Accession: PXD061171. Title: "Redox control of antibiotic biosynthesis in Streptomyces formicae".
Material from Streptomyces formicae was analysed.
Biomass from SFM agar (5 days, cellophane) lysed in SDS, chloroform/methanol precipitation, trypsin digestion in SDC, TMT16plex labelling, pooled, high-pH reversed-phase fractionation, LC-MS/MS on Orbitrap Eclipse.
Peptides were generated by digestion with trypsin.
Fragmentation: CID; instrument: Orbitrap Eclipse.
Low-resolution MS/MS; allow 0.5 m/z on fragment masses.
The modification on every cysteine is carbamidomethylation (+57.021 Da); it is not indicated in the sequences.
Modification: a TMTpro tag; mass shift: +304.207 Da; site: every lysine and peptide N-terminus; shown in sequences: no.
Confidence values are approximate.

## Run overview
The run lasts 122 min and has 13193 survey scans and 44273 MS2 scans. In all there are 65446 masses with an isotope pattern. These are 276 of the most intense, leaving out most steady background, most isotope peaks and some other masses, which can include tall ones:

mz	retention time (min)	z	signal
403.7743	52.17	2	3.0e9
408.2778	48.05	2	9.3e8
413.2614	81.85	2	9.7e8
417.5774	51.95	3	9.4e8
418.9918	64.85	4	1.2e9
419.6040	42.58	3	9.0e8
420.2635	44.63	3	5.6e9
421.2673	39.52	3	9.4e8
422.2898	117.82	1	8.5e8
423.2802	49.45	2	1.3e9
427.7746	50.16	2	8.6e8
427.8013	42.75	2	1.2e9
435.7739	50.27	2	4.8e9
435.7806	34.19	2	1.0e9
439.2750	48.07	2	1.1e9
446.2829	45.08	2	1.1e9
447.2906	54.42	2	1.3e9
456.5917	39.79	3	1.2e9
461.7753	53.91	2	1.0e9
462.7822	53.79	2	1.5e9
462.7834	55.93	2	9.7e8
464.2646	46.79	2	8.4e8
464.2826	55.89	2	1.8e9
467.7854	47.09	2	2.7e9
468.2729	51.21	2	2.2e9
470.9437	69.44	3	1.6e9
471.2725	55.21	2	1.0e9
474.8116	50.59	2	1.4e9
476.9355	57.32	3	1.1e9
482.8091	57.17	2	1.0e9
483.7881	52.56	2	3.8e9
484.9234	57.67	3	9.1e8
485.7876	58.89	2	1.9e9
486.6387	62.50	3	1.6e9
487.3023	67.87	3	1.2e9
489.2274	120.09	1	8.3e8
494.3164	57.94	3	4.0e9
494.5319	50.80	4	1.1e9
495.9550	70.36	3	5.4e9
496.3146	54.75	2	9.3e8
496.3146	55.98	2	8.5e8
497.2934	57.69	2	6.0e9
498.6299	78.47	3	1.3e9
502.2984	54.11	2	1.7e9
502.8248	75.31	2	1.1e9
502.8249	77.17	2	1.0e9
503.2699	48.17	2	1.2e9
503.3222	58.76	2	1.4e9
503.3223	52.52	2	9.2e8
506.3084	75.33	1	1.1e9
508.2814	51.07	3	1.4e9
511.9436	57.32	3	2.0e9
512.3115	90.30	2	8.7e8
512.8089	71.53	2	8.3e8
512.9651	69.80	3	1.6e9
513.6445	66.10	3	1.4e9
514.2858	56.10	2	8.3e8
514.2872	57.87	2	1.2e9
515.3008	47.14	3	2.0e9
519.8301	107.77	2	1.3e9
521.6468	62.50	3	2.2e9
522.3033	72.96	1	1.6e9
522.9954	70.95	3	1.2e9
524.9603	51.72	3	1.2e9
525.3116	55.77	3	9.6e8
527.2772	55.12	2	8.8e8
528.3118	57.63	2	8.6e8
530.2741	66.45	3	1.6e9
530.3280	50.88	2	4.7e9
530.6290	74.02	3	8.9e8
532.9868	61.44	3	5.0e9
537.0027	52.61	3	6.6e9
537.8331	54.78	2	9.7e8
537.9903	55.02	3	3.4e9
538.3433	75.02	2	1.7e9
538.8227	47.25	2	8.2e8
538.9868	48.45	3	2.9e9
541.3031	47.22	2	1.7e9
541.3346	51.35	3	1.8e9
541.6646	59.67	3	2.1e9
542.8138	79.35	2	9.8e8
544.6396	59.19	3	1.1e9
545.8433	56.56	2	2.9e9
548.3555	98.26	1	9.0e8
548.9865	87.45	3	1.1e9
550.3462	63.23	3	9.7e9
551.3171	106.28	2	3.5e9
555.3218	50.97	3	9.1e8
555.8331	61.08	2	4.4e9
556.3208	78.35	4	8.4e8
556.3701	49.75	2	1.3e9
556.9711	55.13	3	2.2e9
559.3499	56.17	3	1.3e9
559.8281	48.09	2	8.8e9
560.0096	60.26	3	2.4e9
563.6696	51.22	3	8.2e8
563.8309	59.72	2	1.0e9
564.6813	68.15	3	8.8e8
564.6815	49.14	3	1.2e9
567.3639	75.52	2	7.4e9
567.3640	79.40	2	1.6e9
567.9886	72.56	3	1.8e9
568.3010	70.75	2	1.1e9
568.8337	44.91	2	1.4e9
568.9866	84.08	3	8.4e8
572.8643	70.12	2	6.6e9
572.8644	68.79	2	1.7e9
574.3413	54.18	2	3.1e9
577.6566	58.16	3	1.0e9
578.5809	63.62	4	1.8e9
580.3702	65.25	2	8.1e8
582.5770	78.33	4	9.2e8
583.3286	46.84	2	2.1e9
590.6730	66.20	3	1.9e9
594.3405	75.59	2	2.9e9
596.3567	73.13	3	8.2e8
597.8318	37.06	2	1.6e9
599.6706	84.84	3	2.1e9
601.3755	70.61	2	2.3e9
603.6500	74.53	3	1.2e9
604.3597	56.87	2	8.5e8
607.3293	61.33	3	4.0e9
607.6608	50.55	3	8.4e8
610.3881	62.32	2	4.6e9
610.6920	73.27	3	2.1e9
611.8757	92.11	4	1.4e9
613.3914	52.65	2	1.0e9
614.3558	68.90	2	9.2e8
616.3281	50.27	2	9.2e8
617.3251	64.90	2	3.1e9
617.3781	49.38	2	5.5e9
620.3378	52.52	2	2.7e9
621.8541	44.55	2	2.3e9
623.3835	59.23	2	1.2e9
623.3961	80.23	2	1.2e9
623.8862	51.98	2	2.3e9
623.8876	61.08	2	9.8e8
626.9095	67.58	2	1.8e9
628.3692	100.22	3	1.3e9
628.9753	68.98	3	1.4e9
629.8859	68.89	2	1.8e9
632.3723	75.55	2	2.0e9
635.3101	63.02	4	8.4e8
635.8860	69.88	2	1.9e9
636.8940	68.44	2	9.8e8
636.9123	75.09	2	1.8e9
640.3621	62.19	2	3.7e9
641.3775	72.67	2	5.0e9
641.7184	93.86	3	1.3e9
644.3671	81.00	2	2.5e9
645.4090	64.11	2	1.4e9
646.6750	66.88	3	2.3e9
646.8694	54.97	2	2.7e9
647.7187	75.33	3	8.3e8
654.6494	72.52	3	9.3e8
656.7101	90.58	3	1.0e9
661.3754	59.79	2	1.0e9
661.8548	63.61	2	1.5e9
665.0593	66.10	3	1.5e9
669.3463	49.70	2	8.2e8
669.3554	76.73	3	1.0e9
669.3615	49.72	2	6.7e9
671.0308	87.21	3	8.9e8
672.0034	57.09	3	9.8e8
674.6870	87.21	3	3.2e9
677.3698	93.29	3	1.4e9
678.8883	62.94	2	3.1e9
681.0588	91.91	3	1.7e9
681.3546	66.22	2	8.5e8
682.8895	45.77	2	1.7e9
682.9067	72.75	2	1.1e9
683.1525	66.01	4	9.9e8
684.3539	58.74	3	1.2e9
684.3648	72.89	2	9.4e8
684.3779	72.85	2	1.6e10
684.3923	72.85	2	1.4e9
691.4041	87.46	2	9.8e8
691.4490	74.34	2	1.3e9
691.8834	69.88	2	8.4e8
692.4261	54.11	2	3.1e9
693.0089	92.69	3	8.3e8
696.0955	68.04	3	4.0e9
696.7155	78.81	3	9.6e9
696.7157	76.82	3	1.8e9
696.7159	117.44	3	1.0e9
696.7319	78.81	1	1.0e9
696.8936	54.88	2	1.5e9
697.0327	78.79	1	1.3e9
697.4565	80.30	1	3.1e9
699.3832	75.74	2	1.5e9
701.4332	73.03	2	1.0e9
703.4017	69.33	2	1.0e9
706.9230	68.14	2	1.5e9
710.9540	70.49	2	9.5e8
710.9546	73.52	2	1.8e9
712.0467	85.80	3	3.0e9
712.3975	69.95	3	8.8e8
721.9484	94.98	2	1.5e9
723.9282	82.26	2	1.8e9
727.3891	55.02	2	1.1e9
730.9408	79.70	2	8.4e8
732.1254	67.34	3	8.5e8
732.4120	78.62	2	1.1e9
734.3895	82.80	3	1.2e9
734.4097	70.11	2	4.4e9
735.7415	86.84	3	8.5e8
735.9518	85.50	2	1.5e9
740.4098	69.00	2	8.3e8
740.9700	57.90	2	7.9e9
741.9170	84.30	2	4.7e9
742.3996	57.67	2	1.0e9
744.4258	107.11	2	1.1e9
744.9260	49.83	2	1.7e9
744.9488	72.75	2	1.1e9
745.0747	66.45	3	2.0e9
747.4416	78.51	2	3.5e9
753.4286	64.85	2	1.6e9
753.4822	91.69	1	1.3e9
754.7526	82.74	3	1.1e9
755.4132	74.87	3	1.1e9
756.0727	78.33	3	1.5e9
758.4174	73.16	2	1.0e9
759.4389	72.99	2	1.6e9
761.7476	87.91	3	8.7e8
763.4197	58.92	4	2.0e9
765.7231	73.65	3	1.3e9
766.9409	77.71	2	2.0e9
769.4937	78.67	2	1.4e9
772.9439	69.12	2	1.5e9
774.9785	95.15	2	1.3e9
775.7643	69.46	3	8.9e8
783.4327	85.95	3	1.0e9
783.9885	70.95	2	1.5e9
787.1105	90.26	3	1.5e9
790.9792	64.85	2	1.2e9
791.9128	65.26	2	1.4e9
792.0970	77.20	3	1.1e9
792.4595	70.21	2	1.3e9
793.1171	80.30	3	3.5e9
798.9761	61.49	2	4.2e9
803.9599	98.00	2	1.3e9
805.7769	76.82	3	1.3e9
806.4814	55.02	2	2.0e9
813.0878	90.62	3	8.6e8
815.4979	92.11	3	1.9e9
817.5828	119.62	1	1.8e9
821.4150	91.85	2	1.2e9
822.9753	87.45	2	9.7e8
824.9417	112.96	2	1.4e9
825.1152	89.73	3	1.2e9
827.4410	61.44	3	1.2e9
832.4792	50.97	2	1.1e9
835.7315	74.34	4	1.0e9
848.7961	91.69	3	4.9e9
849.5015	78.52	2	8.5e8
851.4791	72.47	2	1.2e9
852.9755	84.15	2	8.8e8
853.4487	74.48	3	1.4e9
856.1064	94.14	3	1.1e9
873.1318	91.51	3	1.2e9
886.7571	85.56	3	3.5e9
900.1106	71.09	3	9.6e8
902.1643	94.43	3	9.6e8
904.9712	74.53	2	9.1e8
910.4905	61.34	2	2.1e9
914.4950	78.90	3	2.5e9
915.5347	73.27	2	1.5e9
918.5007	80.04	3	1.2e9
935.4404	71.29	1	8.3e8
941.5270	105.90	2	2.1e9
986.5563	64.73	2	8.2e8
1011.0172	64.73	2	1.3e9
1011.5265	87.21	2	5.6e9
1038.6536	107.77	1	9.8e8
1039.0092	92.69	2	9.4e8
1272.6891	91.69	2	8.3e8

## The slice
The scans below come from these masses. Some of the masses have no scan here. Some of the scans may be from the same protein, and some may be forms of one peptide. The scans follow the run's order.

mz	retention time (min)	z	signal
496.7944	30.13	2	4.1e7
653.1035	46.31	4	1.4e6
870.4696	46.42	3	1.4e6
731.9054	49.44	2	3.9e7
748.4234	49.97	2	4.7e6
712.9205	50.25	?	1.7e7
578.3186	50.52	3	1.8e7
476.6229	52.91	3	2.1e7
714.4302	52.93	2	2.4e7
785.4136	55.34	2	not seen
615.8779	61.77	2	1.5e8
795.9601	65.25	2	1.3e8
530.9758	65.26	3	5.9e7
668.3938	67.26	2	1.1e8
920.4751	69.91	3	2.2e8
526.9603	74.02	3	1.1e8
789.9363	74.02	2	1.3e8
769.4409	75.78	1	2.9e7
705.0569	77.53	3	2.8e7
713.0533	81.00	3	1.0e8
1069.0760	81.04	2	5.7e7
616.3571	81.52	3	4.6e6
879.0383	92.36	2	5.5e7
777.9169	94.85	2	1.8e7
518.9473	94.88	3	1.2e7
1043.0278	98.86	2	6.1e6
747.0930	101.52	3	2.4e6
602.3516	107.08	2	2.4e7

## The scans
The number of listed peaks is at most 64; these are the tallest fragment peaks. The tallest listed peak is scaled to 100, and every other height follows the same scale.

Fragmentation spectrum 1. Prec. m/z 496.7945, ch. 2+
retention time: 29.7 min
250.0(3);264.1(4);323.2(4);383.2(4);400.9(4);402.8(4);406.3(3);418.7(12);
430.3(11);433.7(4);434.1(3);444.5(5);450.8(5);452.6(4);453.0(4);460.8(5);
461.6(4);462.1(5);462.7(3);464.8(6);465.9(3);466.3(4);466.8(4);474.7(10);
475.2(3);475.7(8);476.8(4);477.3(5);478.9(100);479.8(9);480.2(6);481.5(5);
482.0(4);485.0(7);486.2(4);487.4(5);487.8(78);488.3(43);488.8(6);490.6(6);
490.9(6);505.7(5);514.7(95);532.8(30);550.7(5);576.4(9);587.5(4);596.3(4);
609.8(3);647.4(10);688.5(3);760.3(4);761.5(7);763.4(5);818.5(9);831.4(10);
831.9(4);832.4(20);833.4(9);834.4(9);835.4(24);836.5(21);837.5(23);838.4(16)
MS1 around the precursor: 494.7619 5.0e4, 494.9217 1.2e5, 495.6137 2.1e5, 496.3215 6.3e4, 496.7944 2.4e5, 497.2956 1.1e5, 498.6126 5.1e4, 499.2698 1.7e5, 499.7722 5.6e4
Best hit: TAVANGR - 75%
Protein: Aminopeptidase N (KY5_1178, A0A291Q3X4), if the peptide is right
Ion assignments:
406.3 → b1
477.3 → b2
487.8 → prec-18^2
576.4 → b3
587.5 → y6
647.4 → b4
761.5 → b5
818.5 → b6

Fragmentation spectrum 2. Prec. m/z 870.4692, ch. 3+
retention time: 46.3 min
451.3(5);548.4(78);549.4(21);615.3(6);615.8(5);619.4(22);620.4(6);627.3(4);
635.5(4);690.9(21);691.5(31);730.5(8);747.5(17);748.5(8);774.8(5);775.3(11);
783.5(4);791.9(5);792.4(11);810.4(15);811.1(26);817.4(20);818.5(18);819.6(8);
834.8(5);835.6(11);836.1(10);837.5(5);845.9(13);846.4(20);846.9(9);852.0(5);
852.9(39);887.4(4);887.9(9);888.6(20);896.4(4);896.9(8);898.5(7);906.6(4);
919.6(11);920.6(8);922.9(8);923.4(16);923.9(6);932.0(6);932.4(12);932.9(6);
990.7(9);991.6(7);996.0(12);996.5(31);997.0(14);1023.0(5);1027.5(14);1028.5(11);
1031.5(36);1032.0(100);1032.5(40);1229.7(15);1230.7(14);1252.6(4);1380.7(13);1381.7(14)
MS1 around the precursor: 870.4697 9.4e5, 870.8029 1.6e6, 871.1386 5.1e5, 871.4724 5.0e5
Best hit: VGGHGADEPQQPAAATAQAPK - 99%
Protein: Phage tail sheath protein FI (KY5_5461c, A0A291QFI6)
Ion assignments:
451.3 → y1
548.4 → y2
549.4 → y2 iso1
615.3 → y10^2
619.4 → y3
620.4 → y3 iso1
690.9 → b11^2
747.5 → y4
748.5 → y4 iso1
775.3 → b13^2
783.5 → b6
792.4 → y13^2
810.4 → b14^2
818.5 → y5
819.6 → y5 iso1
846.4 → b15^2
887.9 → b16-17^2 or b16-18^2
896.4 → b16^2
898.5 → b7
919.6 → y6
920.6 → y6 iso1
922.9 → b17-18^2
932.4 → b17^2
990.7 → y7
991.6 → y7 iso1
996.5 → b18^2
1027.5 → b8
1028.5 → b8 iso1
1032.0 → b19^2
1229.7 → y10
1230.7 → y10 iso1
1252.6 → b10
1380.7 → b11

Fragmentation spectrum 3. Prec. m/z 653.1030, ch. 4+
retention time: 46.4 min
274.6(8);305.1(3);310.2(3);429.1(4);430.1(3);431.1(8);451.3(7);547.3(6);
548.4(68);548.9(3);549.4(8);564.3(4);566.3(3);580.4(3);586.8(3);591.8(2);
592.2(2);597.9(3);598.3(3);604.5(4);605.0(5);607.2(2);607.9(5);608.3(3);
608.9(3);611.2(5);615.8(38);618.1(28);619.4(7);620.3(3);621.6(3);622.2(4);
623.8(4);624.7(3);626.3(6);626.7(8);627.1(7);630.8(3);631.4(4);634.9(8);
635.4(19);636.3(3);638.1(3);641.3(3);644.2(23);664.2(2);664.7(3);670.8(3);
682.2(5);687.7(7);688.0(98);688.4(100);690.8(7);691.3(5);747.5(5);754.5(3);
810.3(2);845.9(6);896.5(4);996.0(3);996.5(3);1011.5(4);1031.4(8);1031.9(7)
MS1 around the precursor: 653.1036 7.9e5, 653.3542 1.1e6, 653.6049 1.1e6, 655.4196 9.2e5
The same neutral mass as scan 2, in a different charge state and at about the same time. The peaks in common include scan 2's y1, y2, y3, y4 and y10^2.
Best hit: VGGHGADEPQQPAAATAQAPK - 99%
Protein: Phage tail sheath protein FI (KY5_5461c, A0A291QFI6)
Ion assignments:
451.3 → y1
548.4 → y2
615.8 → y10^2
618.1 → b10-18^2
619.4 → y3
620.3 → y3 iso1
747.5 → y4

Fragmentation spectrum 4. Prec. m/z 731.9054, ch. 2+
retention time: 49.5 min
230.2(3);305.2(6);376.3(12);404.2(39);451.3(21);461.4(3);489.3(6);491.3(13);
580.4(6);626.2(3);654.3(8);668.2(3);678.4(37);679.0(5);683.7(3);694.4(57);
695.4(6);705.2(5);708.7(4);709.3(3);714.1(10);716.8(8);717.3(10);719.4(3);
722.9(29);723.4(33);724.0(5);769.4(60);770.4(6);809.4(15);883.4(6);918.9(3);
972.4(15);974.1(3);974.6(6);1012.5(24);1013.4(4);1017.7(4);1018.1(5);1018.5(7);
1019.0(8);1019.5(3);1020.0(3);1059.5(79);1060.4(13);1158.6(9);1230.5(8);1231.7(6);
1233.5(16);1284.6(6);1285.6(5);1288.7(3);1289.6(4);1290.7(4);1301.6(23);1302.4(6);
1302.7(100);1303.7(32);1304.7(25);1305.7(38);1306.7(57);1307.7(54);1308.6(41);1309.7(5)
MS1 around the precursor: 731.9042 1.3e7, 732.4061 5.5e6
Best hit: VSYDNEK - 99%
Protein: L-arabinose-binding periplasmic protein AraF (KY5_6183, A0A291QHL6)
Ion assignments:
376.3 → a1
404.2 → b1
451.3 → y1
491.3 → b2
580.4 → y2
654.3 → b3
694.4 → y3
695.4 → y3 iso1
722.9 → prec-18^2
769.4 → b4
770.4 → b4 iso1
809.4 → y4
883.4 → b5
972.4 → y5
1012.5 → b6
1013.4 → b6 iso1
1059.5 → y6
1060.4 → y6 iso1

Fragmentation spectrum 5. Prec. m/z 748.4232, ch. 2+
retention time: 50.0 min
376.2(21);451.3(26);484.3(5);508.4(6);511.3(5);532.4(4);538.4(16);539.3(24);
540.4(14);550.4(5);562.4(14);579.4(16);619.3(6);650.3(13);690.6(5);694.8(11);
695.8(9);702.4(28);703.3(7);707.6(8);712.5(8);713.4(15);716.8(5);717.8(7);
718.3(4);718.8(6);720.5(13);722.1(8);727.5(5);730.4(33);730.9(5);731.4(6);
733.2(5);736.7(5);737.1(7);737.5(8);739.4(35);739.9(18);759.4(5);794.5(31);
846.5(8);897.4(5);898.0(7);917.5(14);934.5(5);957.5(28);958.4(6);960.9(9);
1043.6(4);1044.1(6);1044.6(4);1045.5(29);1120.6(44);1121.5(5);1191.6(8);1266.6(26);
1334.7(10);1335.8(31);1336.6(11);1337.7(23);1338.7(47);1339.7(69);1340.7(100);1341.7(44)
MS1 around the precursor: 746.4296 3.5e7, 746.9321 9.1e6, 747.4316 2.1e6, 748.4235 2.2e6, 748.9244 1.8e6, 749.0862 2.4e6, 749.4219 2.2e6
Best hit: AYYGSAQK - 99%
Protein: Glutamyl-tRNA(Gln) amidotransferase subunit A (gatA, A0A291QGR4)
Ion assignments:
376.2 → b1
451.3 → y1
511.3 → a2
539.3 → b2
562.4 → y2-17
579.4 → y2
650.3 → y3
702.4 → b3
703.3 → b3 iso1
720.5 → y4-17
737.5 → y4
739.4 → prec-18^2
759.4 → b4
794.5 → y5
846.5 → b5
917.5 → b6
957.5 → y6
958.4 → y6 iso1
1045.5 → b7
1120.6 → y7
1121.5 → y7 iso1

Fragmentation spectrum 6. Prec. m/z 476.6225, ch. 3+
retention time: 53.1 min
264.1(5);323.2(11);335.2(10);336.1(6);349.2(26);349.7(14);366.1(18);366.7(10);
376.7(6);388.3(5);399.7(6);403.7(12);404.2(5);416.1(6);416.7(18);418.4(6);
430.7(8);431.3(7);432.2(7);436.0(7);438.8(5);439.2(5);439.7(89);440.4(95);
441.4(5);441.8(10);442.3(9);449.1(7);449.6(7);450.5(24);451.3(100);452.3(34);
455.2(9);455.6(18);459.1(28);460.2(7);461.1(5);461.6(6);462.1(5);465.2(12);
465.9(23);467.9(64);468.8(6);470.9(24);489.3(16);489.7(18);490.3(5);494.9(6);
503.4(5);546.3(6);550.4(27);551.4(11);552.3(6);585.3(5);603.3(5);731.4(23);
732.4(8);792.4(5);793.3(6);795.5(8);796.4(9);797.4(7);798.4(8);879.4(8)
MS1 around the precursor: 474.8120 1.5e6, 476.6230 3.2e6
Best hit: LQGGAM(+15.99)VK - 99%
Protein: L-arabinose-binding periplasmic protein AraF (KY5_6183, A0A291QHL6)
Ion assignments:
349.2 → y3^2
366.1 → b5^2
418.4 → b1
430.7 → b6-18^2
439.7 → b6^2
441.8 → y6^2
451.3 → y1
452.3 → y1 iso1
470.9 → prec-18^3
489.7 → b7^2
546.3 → b2
550.4 → y2
551.4 → y2 iso1
585.3 → b3-18
603.3 → b3
731.4 → b5
732.4 → b5 iso1

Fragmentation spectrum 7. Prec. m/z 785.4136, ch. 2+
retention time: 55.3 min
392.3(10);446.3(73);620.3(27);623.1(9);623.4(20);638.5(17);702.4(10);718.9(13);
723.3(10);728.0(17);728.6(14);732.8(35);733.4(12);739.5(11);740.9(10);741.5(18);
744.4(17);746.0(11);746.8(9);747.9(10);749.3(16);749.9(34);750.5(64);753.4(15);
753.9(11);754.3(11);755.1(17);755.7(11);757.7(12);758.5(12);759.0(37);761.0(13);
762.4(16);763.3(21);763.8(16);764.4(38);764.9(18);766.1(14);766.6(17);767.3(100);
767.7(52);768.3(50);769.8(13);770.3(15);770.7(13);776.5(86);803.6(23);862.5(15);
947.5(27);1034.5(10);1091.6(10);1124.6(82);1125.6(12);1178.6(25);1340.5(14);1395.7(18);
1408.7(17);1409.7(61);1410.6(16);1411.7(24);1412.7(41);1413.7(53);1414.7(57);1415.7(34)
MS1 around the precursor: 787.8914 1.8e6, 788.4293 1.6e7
Best hit: SSGSPAAFDTAVR - 99%
Protein: Transcriptional regulator, TetR family (KY5_0851, A0A291Q2B6)
Ion assignments:
392.3 → b1
446.3 → y4
623.4 → b4
702.4 → b5-18
762.4 → y7-17
776.5 → prec-18^2
862.5 → b7
947.5 → y9
1034.5 → y10
1091.6 → y11
1124.6 → b9
1125.6 → b9 iso1
1178.6 → y12
1395.7 → b12

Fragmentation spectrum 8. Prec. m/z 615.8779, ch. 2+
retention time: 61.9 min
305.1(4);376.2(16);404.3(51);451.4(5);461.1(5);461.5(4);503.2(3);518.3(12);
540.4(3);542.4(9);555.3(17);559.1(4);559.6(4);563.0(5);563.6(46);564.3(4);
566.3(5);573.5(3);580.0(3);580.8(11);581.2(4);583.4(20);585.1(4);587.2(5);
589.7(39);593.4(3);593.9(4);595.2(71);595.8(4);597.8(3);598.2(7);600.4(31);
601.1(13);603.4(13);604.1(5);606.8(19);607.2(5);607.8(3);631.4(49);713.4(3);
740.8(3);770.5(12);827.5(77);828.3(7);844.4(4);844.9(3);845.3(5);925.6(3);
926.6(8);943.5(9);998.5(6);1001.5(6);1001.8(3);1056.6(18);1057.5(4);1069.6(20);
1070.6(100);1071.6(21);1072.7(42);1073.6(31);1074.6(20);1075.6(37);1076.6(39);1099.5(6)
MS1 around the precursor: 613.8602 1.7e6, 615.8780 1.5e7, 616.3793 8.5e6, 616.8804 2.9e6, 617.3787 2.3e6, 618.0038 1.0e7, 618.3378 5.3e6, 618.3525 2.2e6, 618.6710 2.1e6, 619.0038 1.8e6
Best hit: VGGIPSQLR - 99%
Protein: Trehalose synthase (KY5_0700, A0A291Q2I5)
Ion assignments:
376.2 → a1
404.3 → b1
461.5 → b2
503.2 → y4
518.3 → b3
583.4 → y5-17
600.4 → y5
603.4 → a4
606.8 → prec-18^2
631.4 → b4
713.4 → y6
770.5 → y7
827.5 → y8
828.3 → y8 iso1
925.6 → b7-18
926.6 → b7-17
943.5 → b7
1056.6 → b8
1057.5 → b8 iso1

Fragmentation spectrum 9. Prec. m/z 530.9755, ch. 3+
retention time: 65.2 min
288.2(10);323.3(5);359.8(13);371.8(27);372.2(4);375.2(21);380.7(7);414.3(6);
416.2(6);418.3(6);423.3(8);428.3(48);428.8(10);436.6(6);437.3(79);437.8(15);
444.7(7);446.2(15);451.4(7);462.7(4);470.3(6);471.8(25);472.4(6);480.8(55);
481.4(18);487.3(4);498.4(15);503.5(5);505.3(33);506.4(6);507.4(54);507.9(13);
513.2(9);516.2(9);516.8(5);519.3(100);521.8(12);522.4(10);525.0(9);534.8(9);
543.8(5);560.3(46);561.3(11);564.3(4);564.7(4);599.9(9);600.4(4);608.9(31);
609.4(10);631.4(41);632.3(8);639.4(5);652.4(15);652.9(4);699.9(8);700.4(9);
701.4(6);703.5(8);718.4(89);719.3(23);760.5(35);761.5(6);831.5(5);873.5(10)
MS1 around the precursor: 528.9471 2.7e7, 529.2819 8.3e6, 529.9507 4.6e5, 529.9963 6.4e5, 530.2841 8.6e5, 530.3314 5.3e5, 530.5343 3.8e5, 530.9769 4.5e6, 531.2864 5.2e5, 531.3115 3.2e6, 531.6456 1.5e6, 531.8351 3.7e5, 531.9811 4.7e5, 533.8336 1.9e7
Best hit: SLPTGISANASLR - 99%
Protein: TraB protein (KY5_2571, A0A291Q7A6)
Ion assignments:
288.2 → y2
359.8 → y7^2
375.2 → y3
416.2 → y8^2
428.3 → b6-18^2 or y4-18
437.3 → b6^2
444.7 → y9^2
446.2 → y4
471.8 → b7-18^2
480.8 → b7^2
487.3 → b2-18
505.3 → b2
506.4 → b2 iso1
507.4 → b8-18^2
516.2 → b8^2
525.0 → prec-18^3
534.8 → y11-18^2
543.8 → y11^2
560.3 → y5
561.3 → y5 iso1
608.9 → b10^2
631.4 → y6
632.3 → y6 iso1
652.4 → b11^2
699.9 → b12-18^2
703.5 → b4
718.4 → y7
719.3 → y7 iso1
760.5 → b5
761.5 → b5 iso1
831.5 → y8
873.5 → b6

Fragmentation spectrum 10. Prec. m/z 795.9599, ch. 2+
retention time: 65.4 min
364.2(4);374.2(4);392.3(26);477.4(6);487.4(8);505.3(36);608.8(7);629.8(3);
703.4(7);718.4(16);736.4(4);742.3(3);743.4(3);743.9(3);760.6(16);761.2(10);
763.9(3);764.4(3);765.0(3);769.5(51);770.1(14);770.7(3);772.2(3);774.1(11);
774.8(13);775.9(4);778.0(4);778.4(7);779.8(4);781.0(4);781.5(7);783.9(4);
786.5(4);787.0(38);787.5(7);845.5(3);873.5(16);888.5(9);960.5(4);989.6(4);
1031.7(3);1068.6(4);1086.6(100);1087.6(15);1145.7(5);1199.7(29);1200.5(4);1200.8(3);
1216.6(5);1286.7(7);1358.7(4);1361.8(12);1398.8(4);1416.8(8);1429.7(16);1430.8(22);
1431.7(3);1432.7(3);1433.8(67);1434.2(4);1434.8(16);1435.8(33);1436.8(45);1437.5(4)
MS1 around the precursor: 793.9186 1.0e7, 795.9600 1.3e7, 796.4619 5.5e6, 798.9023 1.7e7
The same neutral mass as scan 9, in a different charge state and at about the same time. Shared peaks include that scan's b2, b4, b5, b6 and y7.
Best hit: SLPTGISANASLR - 99%
Protein: TraB protein (KY5_2571, A0A291Q7A6)
Ion assignments:
364.2 → a1
392.3 → b1
477.4 → a2
487.4 → b2-18
505.3 → b2
703.4 → b4
718.4 → y7
760.6 → b5
787.0 → prec-18^2
845.5 → a6
873.5 → b6
888.5 → y9
960.5 → b7
989.6 → y10
1031.7 → b8
1068.6 → y11-18
1086.6 → y11
1087.6 → y11 iso1
1145.7 → b9
1199.7 → y12
1200.5 → y12 iso1
1216.6 → b10
1286.7 → b11-17
1398.8 → b12-18
1416.8 → b12

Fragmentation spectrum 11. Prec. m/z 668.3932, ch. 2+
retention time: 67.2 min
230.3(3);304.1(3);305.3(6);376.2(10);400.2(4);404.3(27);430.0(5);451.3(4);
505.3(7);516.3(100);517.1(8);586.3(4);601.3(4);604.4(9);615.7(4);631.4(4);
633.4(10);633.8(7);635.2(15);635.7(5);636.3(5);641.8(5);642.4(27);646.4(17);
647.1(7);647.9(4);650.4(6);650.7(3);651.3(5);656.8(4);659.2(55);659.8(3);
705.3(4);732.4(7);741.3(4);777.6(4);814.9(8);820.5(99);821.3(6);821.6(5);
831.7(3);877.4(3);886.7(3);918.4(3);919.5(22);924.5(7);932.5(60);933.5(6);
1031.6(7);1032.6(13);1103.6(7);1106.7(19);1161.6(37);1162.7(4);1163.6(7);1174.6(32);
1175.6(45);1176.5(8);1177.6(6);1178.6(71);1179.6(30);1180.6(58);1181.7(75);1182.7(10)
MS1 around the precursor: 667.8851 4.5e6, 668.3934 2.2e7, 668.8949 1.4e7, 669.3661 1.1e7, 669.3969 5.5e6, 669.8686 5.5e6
Best hit: VTVTDVIER - 99%
Protein: TraB protein (KY5_2571, A0A291Q7A6)
Ion assignments:
304.1 → y2
376.2 → a1
400.2 → y3-17
404.3 → b1
505.3 → b2
516.3 → y4
586.3 → b3-18
604.4 → b3
631.4 → y5
659.2 → prec-18^2
705.3 → b4
732.4 → y6
820.5 → b5
919.5 → b6
932.5 → y8
933.5 → y8 iso1
1032.6 → b7
1161.6 → b8
1162.7 → b8 iso1

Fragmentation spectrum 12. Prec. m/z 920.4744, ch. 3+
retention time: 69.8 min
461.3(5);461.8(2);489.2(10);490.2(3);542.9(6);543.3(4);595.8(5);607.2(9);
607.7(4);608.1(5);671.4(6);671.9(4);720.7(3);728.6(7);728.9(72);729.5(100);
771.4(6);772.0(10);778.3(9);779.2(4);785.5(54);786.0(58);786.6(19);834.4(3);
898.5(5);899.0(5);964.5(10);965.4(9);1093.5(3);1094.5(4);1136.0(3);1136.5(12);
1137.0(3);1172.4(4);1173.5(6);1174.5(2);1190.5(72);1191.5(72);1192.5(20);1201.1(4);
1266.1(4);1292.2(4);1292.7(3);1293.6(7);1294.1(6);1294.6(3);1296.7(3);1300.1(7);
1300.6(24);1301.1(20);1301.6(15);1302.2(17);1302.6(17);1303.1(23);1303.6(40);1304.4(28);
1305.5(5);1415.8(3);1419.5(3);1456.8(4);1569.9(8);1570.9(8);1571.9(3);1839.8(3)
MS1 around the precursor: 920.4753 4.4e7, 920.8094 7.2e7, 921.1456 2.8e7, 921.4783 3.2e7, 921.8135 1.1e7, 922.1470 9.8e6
Best hit: KIAYEQDIPEWSSDEANR - 99%
Protein: L-arabinose-binding periplasmic protein AraF (KY5_6183, A0A291QHL6)
Ion assignments:
461.3 → b3^2
489.2 → y4
490.2 → y4 iso1
542.9 → b4^2
595.8 → y10^2
607.2 → b5^2
671.4 → b6^2
728.9 → b7^2
778.3 → y7
779.2 → y7 iso1
785.5 → b8^2
898.5 → b10^2
964.5 → y8
1093.5 → y9
1136.5 → b14^2
1173.5 → y10-17
1174.5 → y10-17 iso1
1190.5 → y10
1201.1 → b15^2
1293.6 → b17^2
1303.6 → y11
1304.4 → y11 iso1
1456.8 → b7
1569.9 → b8
1570.9 → b8 iso1

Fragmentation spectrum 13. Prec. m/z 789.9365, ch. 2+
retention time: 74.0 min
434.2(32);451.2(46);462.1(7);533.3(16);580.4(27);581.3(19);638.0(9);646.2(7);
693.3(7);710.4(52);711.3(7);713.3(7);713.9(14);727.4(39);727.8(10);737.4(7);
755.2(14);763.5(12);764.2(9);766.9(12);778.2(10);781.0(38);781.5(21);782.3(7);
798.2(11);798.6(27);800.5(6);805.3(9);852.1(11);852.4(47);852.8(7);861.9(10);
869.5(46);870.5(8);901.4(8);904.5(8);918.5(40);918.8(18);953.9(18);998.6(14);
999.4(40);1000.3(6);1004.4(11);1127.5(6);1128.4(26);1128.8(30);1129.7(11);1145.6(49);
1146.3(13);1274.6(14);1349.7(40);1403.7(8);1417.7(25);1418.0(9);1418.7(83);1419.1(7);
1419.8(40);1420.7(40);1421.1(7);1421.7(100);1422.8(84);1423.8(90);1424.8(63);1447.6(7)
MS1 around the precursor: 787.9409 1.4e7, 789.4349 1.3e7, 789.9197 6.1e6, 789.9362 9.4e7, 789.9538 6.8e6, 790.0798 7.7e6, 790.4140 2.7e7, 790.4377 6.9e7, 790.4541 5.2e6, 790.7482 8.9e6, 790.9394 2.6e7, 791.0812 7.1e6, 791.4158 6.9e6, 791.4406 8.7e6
Best hit: EFEAAFEK - 99%
Protein: Glutamyl-tRNA(Gln) amidotransferase subunit A (gatA, A0A291QGR4)
Ion assignments:
434.2 → b1
451.2 → y1
580.4 → y2
693.3 → b3-17
710.4 → b3
711.3 → b3 iso1
727.4 → y3
763.5 → b4-18
781.0 → prec-18^2
798.6 → y4
852.4 → b5
869.5 → y5
870.5 → y5 iso1
998.6 → y6
999.4 → b6
1000.3 → b6 iso1
1127.5 → y7-18
1128.4 → b7
1145.6 → y7

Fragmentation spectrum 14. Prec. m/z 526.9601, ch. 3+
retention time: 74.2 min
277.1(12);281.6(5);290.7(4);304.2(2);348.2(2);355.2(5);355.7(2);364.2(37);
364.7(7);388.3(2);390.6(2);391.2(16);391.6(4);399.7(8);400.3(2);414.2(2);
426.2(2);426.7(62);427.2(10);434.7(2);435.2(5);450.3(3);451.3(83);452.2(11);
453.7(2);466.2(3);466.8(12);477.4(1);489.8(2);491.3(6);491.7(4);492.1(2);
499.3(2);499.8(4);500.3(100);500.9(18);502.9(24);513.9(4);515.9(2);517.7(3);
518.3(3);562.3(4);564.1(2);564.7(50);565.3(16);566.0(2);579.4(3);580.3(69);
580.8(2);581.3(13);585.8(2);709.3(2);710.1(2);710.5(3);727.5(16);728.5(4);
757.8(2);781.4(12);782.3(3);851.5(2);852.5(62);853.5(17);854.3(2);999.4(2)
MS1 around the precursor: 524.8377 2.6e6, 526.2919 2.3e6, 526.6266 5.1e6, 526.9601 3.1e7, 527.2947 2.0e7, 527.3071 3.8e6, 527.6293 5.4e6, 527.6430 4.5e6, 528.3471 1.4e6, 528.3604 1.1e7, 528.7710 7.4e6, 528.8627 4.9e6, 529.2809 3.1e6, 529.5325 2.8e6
Same neutral mass as scan 13, in a different charge state and at about the same time. Shared peaks include that scan's b5, y1, y2 and y3.
Best hit: EFEAAFEK - 99%
Protein: Glutamyl-tRNA(Gln) amidotransferase subunit A (gatA, A0A291QGR4)
Ion assignments:
290.7 → y2^2
364.2 → y3^2
391.2 → b4^2
399.7 → y4^2
426.7 → b5^2
435.2 → y5^2
451.3 → y1
452.2 → y1 iso1
499.8 → y6^2
562.3 → y2-18
564.7 → b7^2
580.3 → y2
727.5 → y3
728.5 → y3 iso1
781.4 → b4
782.3 → b4 iso1
852.5 → b5
853.5 → b5 iso1

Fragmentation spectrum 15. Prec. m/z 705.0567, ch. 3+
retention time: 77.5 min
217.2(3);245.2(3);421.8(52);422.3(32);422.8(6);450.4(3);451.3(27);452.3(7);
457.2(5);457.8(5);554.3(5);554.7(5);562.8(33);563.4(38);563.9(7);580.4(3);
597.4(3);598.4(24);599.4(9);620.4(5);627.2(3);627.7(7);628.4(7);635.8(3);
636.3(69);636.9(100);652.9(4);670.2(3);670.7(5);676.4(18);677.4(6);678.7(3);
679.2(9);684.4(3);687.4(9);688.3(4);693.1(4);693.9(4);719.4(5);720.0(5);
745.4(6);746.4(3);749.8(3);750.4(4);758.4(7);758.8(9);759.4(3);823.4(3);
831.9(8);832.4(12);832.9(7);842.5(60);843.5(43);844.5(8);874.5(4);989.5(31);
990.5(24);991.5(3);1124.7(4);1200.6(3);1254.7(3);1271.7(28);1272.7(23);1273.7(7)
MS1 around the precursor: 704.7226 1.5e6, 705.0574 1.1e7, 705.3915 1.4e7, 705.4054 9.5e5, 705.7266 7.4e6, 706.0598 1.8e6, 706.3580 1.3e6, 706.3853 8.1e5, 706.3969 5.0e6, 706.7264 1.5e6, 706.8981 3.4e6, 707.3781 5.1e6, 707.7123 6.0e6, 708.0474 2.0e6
Best hit: INGSPTDPNAPFFK - 99%
Protein: L-arabinose-binding periplasmic protein AraF (KY5_6183, A0A291QHL6)
Ion assignments:
421.8 → y4^2
451.3 → y1
452.3 → y1 iso1
457.2 → y5^2
562.8 → y7^2
580.4 → y2-18
598.4 → y2
599.4 → y2 iso1
620.4 → y8^2
636.3 → b10^2
676.4 → b4
677.4 → b4 iso1
719.4 → y10^2
745.4 → y3
746.4 → y3 iso1
758.8 → b12^2
832.4 → b13^2
842.5 → y4
874.5 → b6
989.5 → b7
990.5 → b7 iso1
1124.7 → y7
1200.6 → b9
1254.7 → b10-17
1271.7 → b10
1272.7 → b10 iso1

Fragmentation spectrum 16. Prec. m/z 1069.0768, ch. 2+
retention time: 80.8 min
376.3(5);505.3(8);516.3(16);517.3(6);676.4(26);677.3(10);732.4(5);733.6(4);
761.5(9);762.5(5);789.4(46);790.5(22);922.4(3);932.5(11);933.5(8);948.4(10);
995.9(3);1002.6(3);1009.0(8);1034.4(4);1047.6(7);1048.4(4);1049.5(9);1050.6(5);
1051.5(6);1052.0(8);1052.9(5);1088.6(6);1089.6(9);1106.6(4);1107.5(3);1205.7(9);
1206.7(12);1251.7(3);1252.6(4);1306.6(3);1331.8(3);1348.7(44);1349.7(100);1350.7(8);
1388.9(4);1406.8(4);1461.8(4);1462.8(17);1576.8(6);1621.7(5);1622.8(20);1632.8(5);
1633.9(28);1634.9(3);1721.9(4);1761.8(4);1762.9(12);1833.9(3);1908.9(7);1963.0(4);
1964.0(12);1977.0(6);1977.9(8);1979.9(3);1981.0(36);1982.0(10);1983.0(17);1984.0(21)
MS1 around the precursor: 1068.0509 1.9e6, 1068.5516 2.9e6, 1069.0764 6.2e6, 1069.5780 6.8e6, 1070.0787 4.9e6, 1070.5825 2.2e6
Compared with scan 11, the neutral mass is about 801.37 Da heavier. The peaks in common include scan 11's y4, y6 and y8. Moved by the same mass: scan 11's b1 to 1205.7 (b9 here), b2 to 1306.6 (b10 here), b5 to 1621.7 (b13 here), b7 to 1833.9 (b15 here), b8 to 1963.0 (b16 here).
Best hit: AEGNLPYGVTVTDVIER - 99%
Protein: TraB protein (KY5_2571, A0A291Q7A6)
Ion assignments:
376.3 → b1
505.3 → b2
516.3 → y4
517.3 → y4 iso1
676.4 → b4
677.3 → b4 iso1
732.4 → y6
761.5 → a5
789.4 → b5
790.5 → b5 iso1
932.5 → y8
933.5 → y8 iso1
1049.5 → b7
1050.6 → b7 iso1
1089.6 → b8-17
1106.6 → b8
1205.7 → b9
1251.7 → y11
1306.6 → b10
1331.8 → y12-17
1348.7 → y12
1388.9 → b11-17
1461.8 → y13
1621.7 → b13
1632.8 → y15
1761.8 → y16
1833.9 → b15
1963.0 → b16

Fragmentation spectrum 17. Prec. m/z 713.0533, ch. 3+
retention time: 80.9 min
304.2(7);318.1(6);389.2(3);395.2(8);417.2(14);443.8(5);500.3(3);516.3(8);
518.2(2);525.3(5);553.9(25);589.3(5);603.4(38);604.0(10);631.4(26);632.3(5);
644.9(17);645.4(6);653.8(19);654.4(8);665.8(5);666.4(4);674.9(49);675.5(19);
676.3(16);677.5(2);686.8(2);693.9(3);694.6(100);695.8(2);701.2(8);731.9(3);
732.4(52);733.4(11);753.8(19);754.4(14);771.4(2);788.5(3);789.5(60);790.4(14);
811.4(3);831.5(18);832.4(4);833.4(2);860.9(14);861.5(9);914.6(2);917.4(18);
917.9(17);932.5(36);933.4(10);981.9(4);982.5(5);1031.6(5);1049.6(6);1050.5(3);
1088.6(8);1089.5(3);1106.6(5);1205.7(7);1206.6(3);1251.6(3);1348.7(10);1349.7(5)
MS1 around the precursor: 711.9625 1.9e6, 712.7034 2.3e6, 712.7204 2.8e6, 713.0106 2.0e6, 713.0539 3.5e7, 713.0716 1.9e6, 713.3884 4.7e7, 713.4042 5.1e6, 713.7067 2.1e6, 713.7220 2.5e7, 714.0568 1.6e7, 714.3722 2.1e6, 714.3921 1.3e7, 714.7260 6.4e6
The same neutral mass as scan 16, in a different charge state and at about the same time. Shared peaks include that scan's b5, b7, b8, b9, y6, y8, y11 and y12.
Best hit: AEGNLPYGVTVTDVIER - 99%
Protein: TraB protein (KY5_2571, A0A291Q7A6)
Ion assignments:
304.2 → y2
417.2 → y3
553.9 → b8^2
603.4 → b9^2
631.4 → y5
632.3 → y5 iso1
644.9 → b10-18^2
653.8 → b10^2
665.8 → y12-18^2
674.9 → y12^2
694.6 → b11-18^2
731.9 → y13^2
732.4 → y6
733.4 → y6 iso1
753.8 → b12^2
771.4 → b5-18
788.5 → y14^2
789.5 → b5
790.4 → b5 iso1
811.4 → b13^2
831.5 → y7
832.4 → y7 iso1
860.9 → b14^2
917.4 → b15^2
932.5 → y8
933.4 → y8 iso1
1049.6 → b7
1050.5 → b7 iso1
1088.6 → y10
1106.6 → b8
1205.7 → b9
1206.6 → b9 iso1
1251.6 → y11
1348.7 → y12
1349.7 → y12 iso1

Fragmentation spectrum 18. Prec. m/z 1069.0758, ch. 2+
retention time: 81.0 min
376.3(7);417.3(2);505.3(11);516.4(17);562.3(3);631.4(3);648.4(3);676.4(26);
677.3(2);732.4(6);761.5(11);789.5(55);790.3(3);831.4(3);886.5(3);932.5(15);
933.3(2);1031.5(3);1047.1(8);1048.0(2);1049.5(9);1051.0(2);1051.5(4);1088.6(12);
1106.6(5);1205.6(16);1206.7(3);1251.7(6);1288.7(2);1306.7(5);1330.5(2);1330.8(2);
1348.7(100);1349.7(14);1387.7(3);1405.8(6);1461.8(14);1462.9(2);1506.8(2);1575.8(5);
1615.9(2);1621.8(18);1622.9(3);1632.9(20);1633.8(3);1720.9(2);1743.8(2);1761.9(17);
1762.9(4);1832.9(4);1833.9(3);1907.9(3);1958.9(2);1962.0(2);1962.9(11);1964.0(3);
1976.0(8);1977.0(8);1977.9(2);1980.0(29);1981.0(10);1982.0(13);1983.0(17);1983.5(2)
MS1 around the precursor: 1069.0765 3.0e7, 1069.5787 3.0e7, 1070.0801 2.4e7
Same neutral mass as scan 17, at another charge and at about the same time. The peaks in common include scan 17's y3, y5, y6, y7, y8, y10, y11 and y12.
Best hit: AEGNLPYGVTVTDVIER - 99%
Protein: TraB protein (KY5_2571, A0A291Q7A6)
Ion assignments:
376.3 → b1
417.3 → y3
505.3 → b2
516.4 → y4
562.3 → b3
631.4 → y5
648.4 → a4
676.4 → b4
677.3 → b4 iso1
732.4 → y6
761.5 → a5
789.5 → b5
790.3 → b5 iso1
831.4 → y7
886.5 → b6
932.5 → y8
933.3 → y8 iso1
1049.5 → b7
1088.6 → y10
1106.6 → b8
1205.6 → b9
1206.7 → b9 iso1
1251.7 → y11
1288.7 → b10-18
1306.7 → b10
1330.8 → y12-18
1348.7 → y12
1349.7 → y12 iso1
1387.7 → b11-18
1405.8 → b11
1461.8 → y13
1462.9 → y13 iso1
1506.8 → b12
1575.8 → y14
1615.9 → y15-17
1621.8 → b13
1622.9 → b13 iso1
1632.9 → y15
1633.8 → y15 iso1
1720.9 → b14
1743.8 → y16-18
1761.9 → y16
1762.9 → y16 iso1
1962.9 → b16
1964.0 → b16 iso1

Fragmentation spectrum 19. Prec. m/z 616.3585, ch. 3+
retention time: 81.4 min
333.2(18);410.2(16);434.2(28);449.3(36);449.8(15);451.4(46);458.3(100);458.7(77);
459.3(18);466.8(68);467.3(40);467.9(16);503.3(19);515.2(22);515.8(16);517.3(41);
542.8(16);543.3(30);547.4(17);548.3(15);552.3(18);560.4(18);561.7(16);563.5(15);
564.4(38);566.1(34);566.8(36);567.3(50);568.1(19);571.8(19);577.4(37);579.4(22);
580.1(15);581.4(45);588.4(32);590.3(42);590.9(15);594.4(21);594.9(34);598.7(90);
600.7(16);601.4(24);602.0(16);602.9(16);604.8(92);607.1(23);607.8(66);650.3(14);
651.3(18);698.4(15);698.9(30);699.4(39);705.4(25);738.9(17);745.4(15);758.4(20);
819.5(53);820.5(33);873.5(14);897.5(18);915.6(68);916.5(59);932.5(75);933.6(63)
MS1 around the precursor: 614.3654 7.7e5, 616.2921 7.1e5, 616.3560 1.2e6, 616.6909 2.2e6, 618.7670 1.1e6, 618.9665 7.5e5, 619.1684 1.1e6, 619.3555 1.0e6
Best hit: LGAGTDIPLGTLTTGR - 90%
Protein: Siderophore biosynthesis non-ribosomal peptide synthetase modules (KY5_0493, A0A291Q199)
Ion assignments:
333.2 → y3
410.2 → y8^2 or b6^2
434.2 → y4
458.3 → y9^2
515.2 → y10^2 or b8^2
547.4 → y5
651.3 → y13^2 or b11^2
705.4 → y7
819.5 → b6
820.5 → b6 iso1
915.6 → y9
932.5 → b7

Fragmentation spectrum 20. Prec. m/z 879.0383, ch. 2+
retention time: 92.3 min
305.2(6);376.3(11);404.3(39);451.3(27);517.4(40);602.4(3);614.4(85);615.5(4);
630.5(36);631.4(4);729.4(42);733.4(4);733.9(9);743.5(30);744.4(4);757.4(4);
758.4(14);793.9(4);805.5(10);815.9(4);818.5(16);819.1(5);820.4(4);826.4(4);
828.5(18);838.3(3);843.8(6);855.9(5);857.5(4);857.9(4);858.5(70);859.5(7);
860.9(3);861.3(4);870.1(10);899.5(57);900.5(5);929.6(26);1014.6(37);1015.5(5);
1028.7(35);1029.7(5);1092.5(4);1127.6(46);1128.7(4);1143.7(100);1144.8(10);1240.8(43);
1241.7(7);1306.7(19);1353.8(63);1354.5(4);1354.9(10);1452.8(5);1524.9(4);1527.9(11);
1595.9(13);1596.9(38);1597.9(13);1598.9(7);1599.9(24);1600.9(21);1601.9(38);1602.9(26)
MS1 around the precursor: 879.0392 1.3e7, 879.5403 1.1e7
Best hit: VIILDAVDYK - 99%
Protein: L-arabinose-binding periplasmic protein AraF (KY5_6183, A0A291QHL6)
Ion assignments:
376.3 → a1
404.3 → b1
451.3 → y1
517.4 → b2
602.4 → a3
614.4 → y2
615.5 → y2 iso1
630.5 → b3
631.4 → b3 iso1
729.4 → y3
743.5 → b4
744.4 → b4 iso1
828.5 → y4
858.5 → b5
859.5 → b5 iso1
870.1 → prec-18^2
899.5 → y5
900.5 → y5 iso1
929.6 → b6
1014.6 → y6
1015.5 → y6 iso1
1028.7 → b7
1029.7 → b7 iso1
1127.6 → y7
1128.7 → y7 iso1
1143.7 → b8
1144.8 → b8 iso1
1240.8 → y8
1241.7 → y8 iso1
1306.7 → b9
1353.8 → y9

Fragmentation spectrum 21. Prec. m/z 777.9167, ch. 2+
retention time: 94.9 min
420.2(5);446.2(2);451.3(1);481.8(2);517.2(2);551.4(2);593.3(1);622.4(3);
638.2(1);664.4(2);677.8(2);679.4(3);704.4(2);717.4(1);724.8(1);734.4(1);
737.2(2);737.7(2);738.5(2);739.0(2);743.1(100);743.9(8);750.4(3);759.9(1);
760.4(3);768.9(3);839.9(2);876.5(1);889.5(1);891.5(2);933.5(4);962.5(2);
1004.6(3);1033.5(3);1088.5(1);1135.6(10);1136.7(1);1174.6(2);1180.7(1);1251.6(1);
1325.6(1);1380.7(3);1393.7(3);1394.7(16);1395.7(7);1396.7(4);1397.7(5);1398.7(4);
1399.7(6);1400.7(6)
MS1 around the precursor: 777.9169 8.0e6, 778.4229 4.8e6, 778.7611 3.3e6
Best hit: DMAGVLAAFAER - 99%
Protein: Trehalose synthase (KY5_0700, A0A291Q2I5)
Ion assignments:
420.2 → b1
593.3 → y5
622.4 → b3
679.4 → b4
750.4 → a5
768.9 → prec-18^2
891.5 → b6
933.5 → y9
962.5 → b7
1004.6 → y10
1033.5 → b8
1135.6 → y11
1136.7 → y11 iso1
1180.7 → b9
1251.6 → b10
1380.7 → b11

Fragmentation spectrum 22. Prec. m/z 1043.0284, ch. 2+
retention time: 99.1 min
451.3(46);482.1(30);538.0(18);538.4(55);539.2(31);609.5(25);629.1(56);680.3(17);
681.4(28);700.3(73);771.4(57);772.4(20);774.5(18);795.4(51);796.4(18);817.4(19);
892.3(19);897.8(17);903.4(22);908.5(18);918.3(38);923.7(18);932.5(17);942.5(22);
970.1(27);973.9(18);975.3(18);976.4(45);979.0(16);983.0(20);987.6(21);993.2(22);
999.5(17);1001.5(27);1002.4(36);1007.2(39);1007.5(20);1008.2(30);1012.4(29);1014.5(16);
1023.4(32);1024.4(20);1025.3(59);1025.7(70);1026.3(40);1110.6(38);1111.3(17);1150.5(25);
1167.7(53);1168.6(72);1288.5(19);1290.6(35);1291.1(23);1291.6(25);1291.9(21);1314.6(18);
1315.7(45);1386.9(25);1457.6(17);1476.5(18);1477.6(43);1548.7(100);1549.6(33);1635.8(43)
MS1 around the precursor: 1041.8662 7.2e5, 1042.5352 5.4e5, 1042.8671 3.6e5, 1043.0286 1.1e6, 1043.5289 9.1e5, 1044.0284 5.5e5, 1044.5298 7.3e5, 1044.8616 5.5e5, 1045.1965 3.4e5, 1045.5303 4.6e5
Best hit: no reliable match

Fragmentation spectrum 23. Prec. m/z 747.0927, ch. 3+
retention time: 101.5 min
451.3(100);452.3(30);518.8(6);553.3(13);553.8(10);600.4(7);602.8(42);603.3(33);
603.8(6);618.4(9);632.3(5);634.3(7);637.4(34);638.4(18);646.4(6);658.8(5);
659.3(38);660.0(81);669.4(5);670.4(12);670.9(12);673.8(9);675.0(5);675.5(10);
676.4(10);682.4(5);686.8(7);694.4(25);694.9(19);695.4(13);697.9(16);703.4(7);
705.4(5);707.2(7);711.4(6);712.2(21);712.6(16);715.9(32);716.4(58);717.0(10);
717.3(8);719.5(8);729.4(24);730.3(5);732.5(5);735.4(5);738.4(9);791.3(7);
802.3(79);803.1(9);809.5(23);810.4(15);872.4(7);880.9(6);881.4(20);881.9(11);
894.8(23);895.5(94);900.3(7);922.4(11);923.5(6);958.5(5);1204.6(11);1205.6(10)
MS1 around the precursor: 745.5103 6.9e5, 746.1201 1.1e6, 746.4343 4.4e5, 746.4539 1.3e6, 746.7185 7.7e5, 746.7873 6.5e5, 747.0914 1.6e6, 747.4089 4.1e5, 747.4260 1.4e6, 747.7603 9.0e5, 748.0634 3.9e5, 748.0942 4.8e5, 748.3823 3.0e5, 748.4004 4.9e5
Best hit: AVAEPADFVLLDGWK - 99%
Protein: O-methyltransferase (KY5_7513c, A0A291QLE1)
Ion assignments:
451.3 → y1
452.3 → y1 iso1
553.3 → b8^2
602.8 → b9^2
637.4 → y2
638.4 → y2 iso1
659.3 → b10^2
675.5 → b4
676.4 → y3-18
694.4 → y3
716.4 → b11^2
802.3 → b13^2
809.5 → y4
810.4 → y4 iso1
922.4 → y5
958.5 → b7
1204.6 → b9
1205.6 → b9 iso1

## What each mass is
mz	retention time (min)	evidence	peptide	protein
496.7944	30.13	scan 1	TAVANGR (uncertain)	Aminopeptidase N (A0A291Q3X4), if the peptide is right
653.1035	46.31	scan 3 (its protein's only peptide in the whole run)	VGGHGADEPQQPAAATAQAPK	Phage tail sheath protein FI (A0A291QFI6) (rests on one peptide)
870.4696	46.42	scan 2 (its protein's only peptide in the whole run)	VGGHGADEPQQPAAATAQAPK	Phage tail sheath protein FI (A0A291QFI6) (rests on one peptide)
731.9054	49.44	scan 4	VSYDNEK	L-arabinose-binding periplasmic protein AraF (A0A291QHL6)
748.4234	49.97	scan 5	AYYGSAQK	gatA
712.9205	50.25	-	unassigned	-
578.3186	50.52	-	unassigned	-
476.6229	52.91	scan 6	LQGGAM(+15.99)VK	L-arabinose-binding periplasmic protein AraF (A0A291QHL6)
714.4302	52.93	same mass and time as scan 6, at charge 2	LQGGAM(+15.99)VK	L-arabinose-binding periplasmic protein AraF (A0A291QHL6)
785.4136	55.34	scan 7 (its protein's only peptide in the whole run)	SSGSPAAFDTAVR	Transcriptional regulator, TetR family (A0A291Q2B6) (rests on one peptide)
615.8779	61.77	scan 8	VGGIPSQLR	Trehalose synthase (A0A291Q2I5)
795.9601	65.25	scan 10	SLPTGISANASLR	TraB protein (A0A291Q7A6)
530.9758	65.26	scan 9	SLPTGISANASLR	TraB protein (A0A291Q7A6)
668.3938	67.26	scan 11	VTVTDVIER	TraB protein (A0A291Q7A6)
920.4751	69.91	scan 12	KIAYEQDIPEWSSDEANR	L-arabinose-binding periplasmic protein AraF (A0A291QHL6)
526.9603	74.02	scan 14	EFEAAFEK	gatA
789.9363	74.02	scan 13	EFEAAFEK	gatA
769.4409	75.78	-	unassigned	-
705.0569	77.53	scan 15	INGSPTDPNAPFFK	L-arabinose-binding periplasmic protein AraF (A0A291QHL6)
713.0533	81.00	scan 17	AEGNLPYGVTVTDVIER	TraB protein (A0A291Q7A6)
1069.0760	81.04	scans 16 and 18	AEGNLPYGVTVTDVIER	TraB protein (A0A291Q7A6)
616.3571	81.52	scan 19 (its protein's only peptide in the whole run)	LGAGTDIPLGTLTTGR	Siderophore biosynthesis non-ribosomal peptide synthetase modules (A0A291Q199) (rests on one peptide)
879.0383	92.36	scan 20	VIILDAVDYK	L-arabinose-binding periplasmic protein AraF (A0A291QHL6)
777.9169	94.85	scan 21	DMAGVLAAFAER	Trehalose synthase (A0A291Q2I5)
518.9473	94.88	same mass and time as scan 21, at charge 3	DMAGVLAAFAER	Trehalose synthase (A0A291Q2I5)
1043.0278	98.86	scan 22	unassigned	-
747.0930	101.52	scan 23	AVAEPADFVLLDGWK	O-methyltransferase (A0A291QLE1)
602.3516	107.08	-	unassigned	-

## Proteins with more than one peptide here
- Scans 4, 6, 12, 15 and 20: 5 peptides of L-arabinose-binding periplasmic protein AraF (KY5_6183, A0A291QHL6). These scans cover residues 101-110, 141-147, 151-158, 172-185 and 198-215 of its 365 residues.
- Scans 5, 13 and 14: 2 peptides of Glutamyl-tRNA(Gln) amidotransferase subunit A (gatA, A0A291QGR4). These scans cover residues 377-384 and 392-399 of its 497 residues.
- Scans 8 and 21: 2 peptides of Trehalose synthase (KY5_0700, A0A291Q2I5). These scans cover residues 261-272 and 375-383 of its 447 residues.
- Scans 9, 10, 11, 16, 17 and 18: 3 peptides of TraB protein (KY5_2571, A0A291Q7A6). These scans cover residues 305-321 and 558-570 of its 752 residues.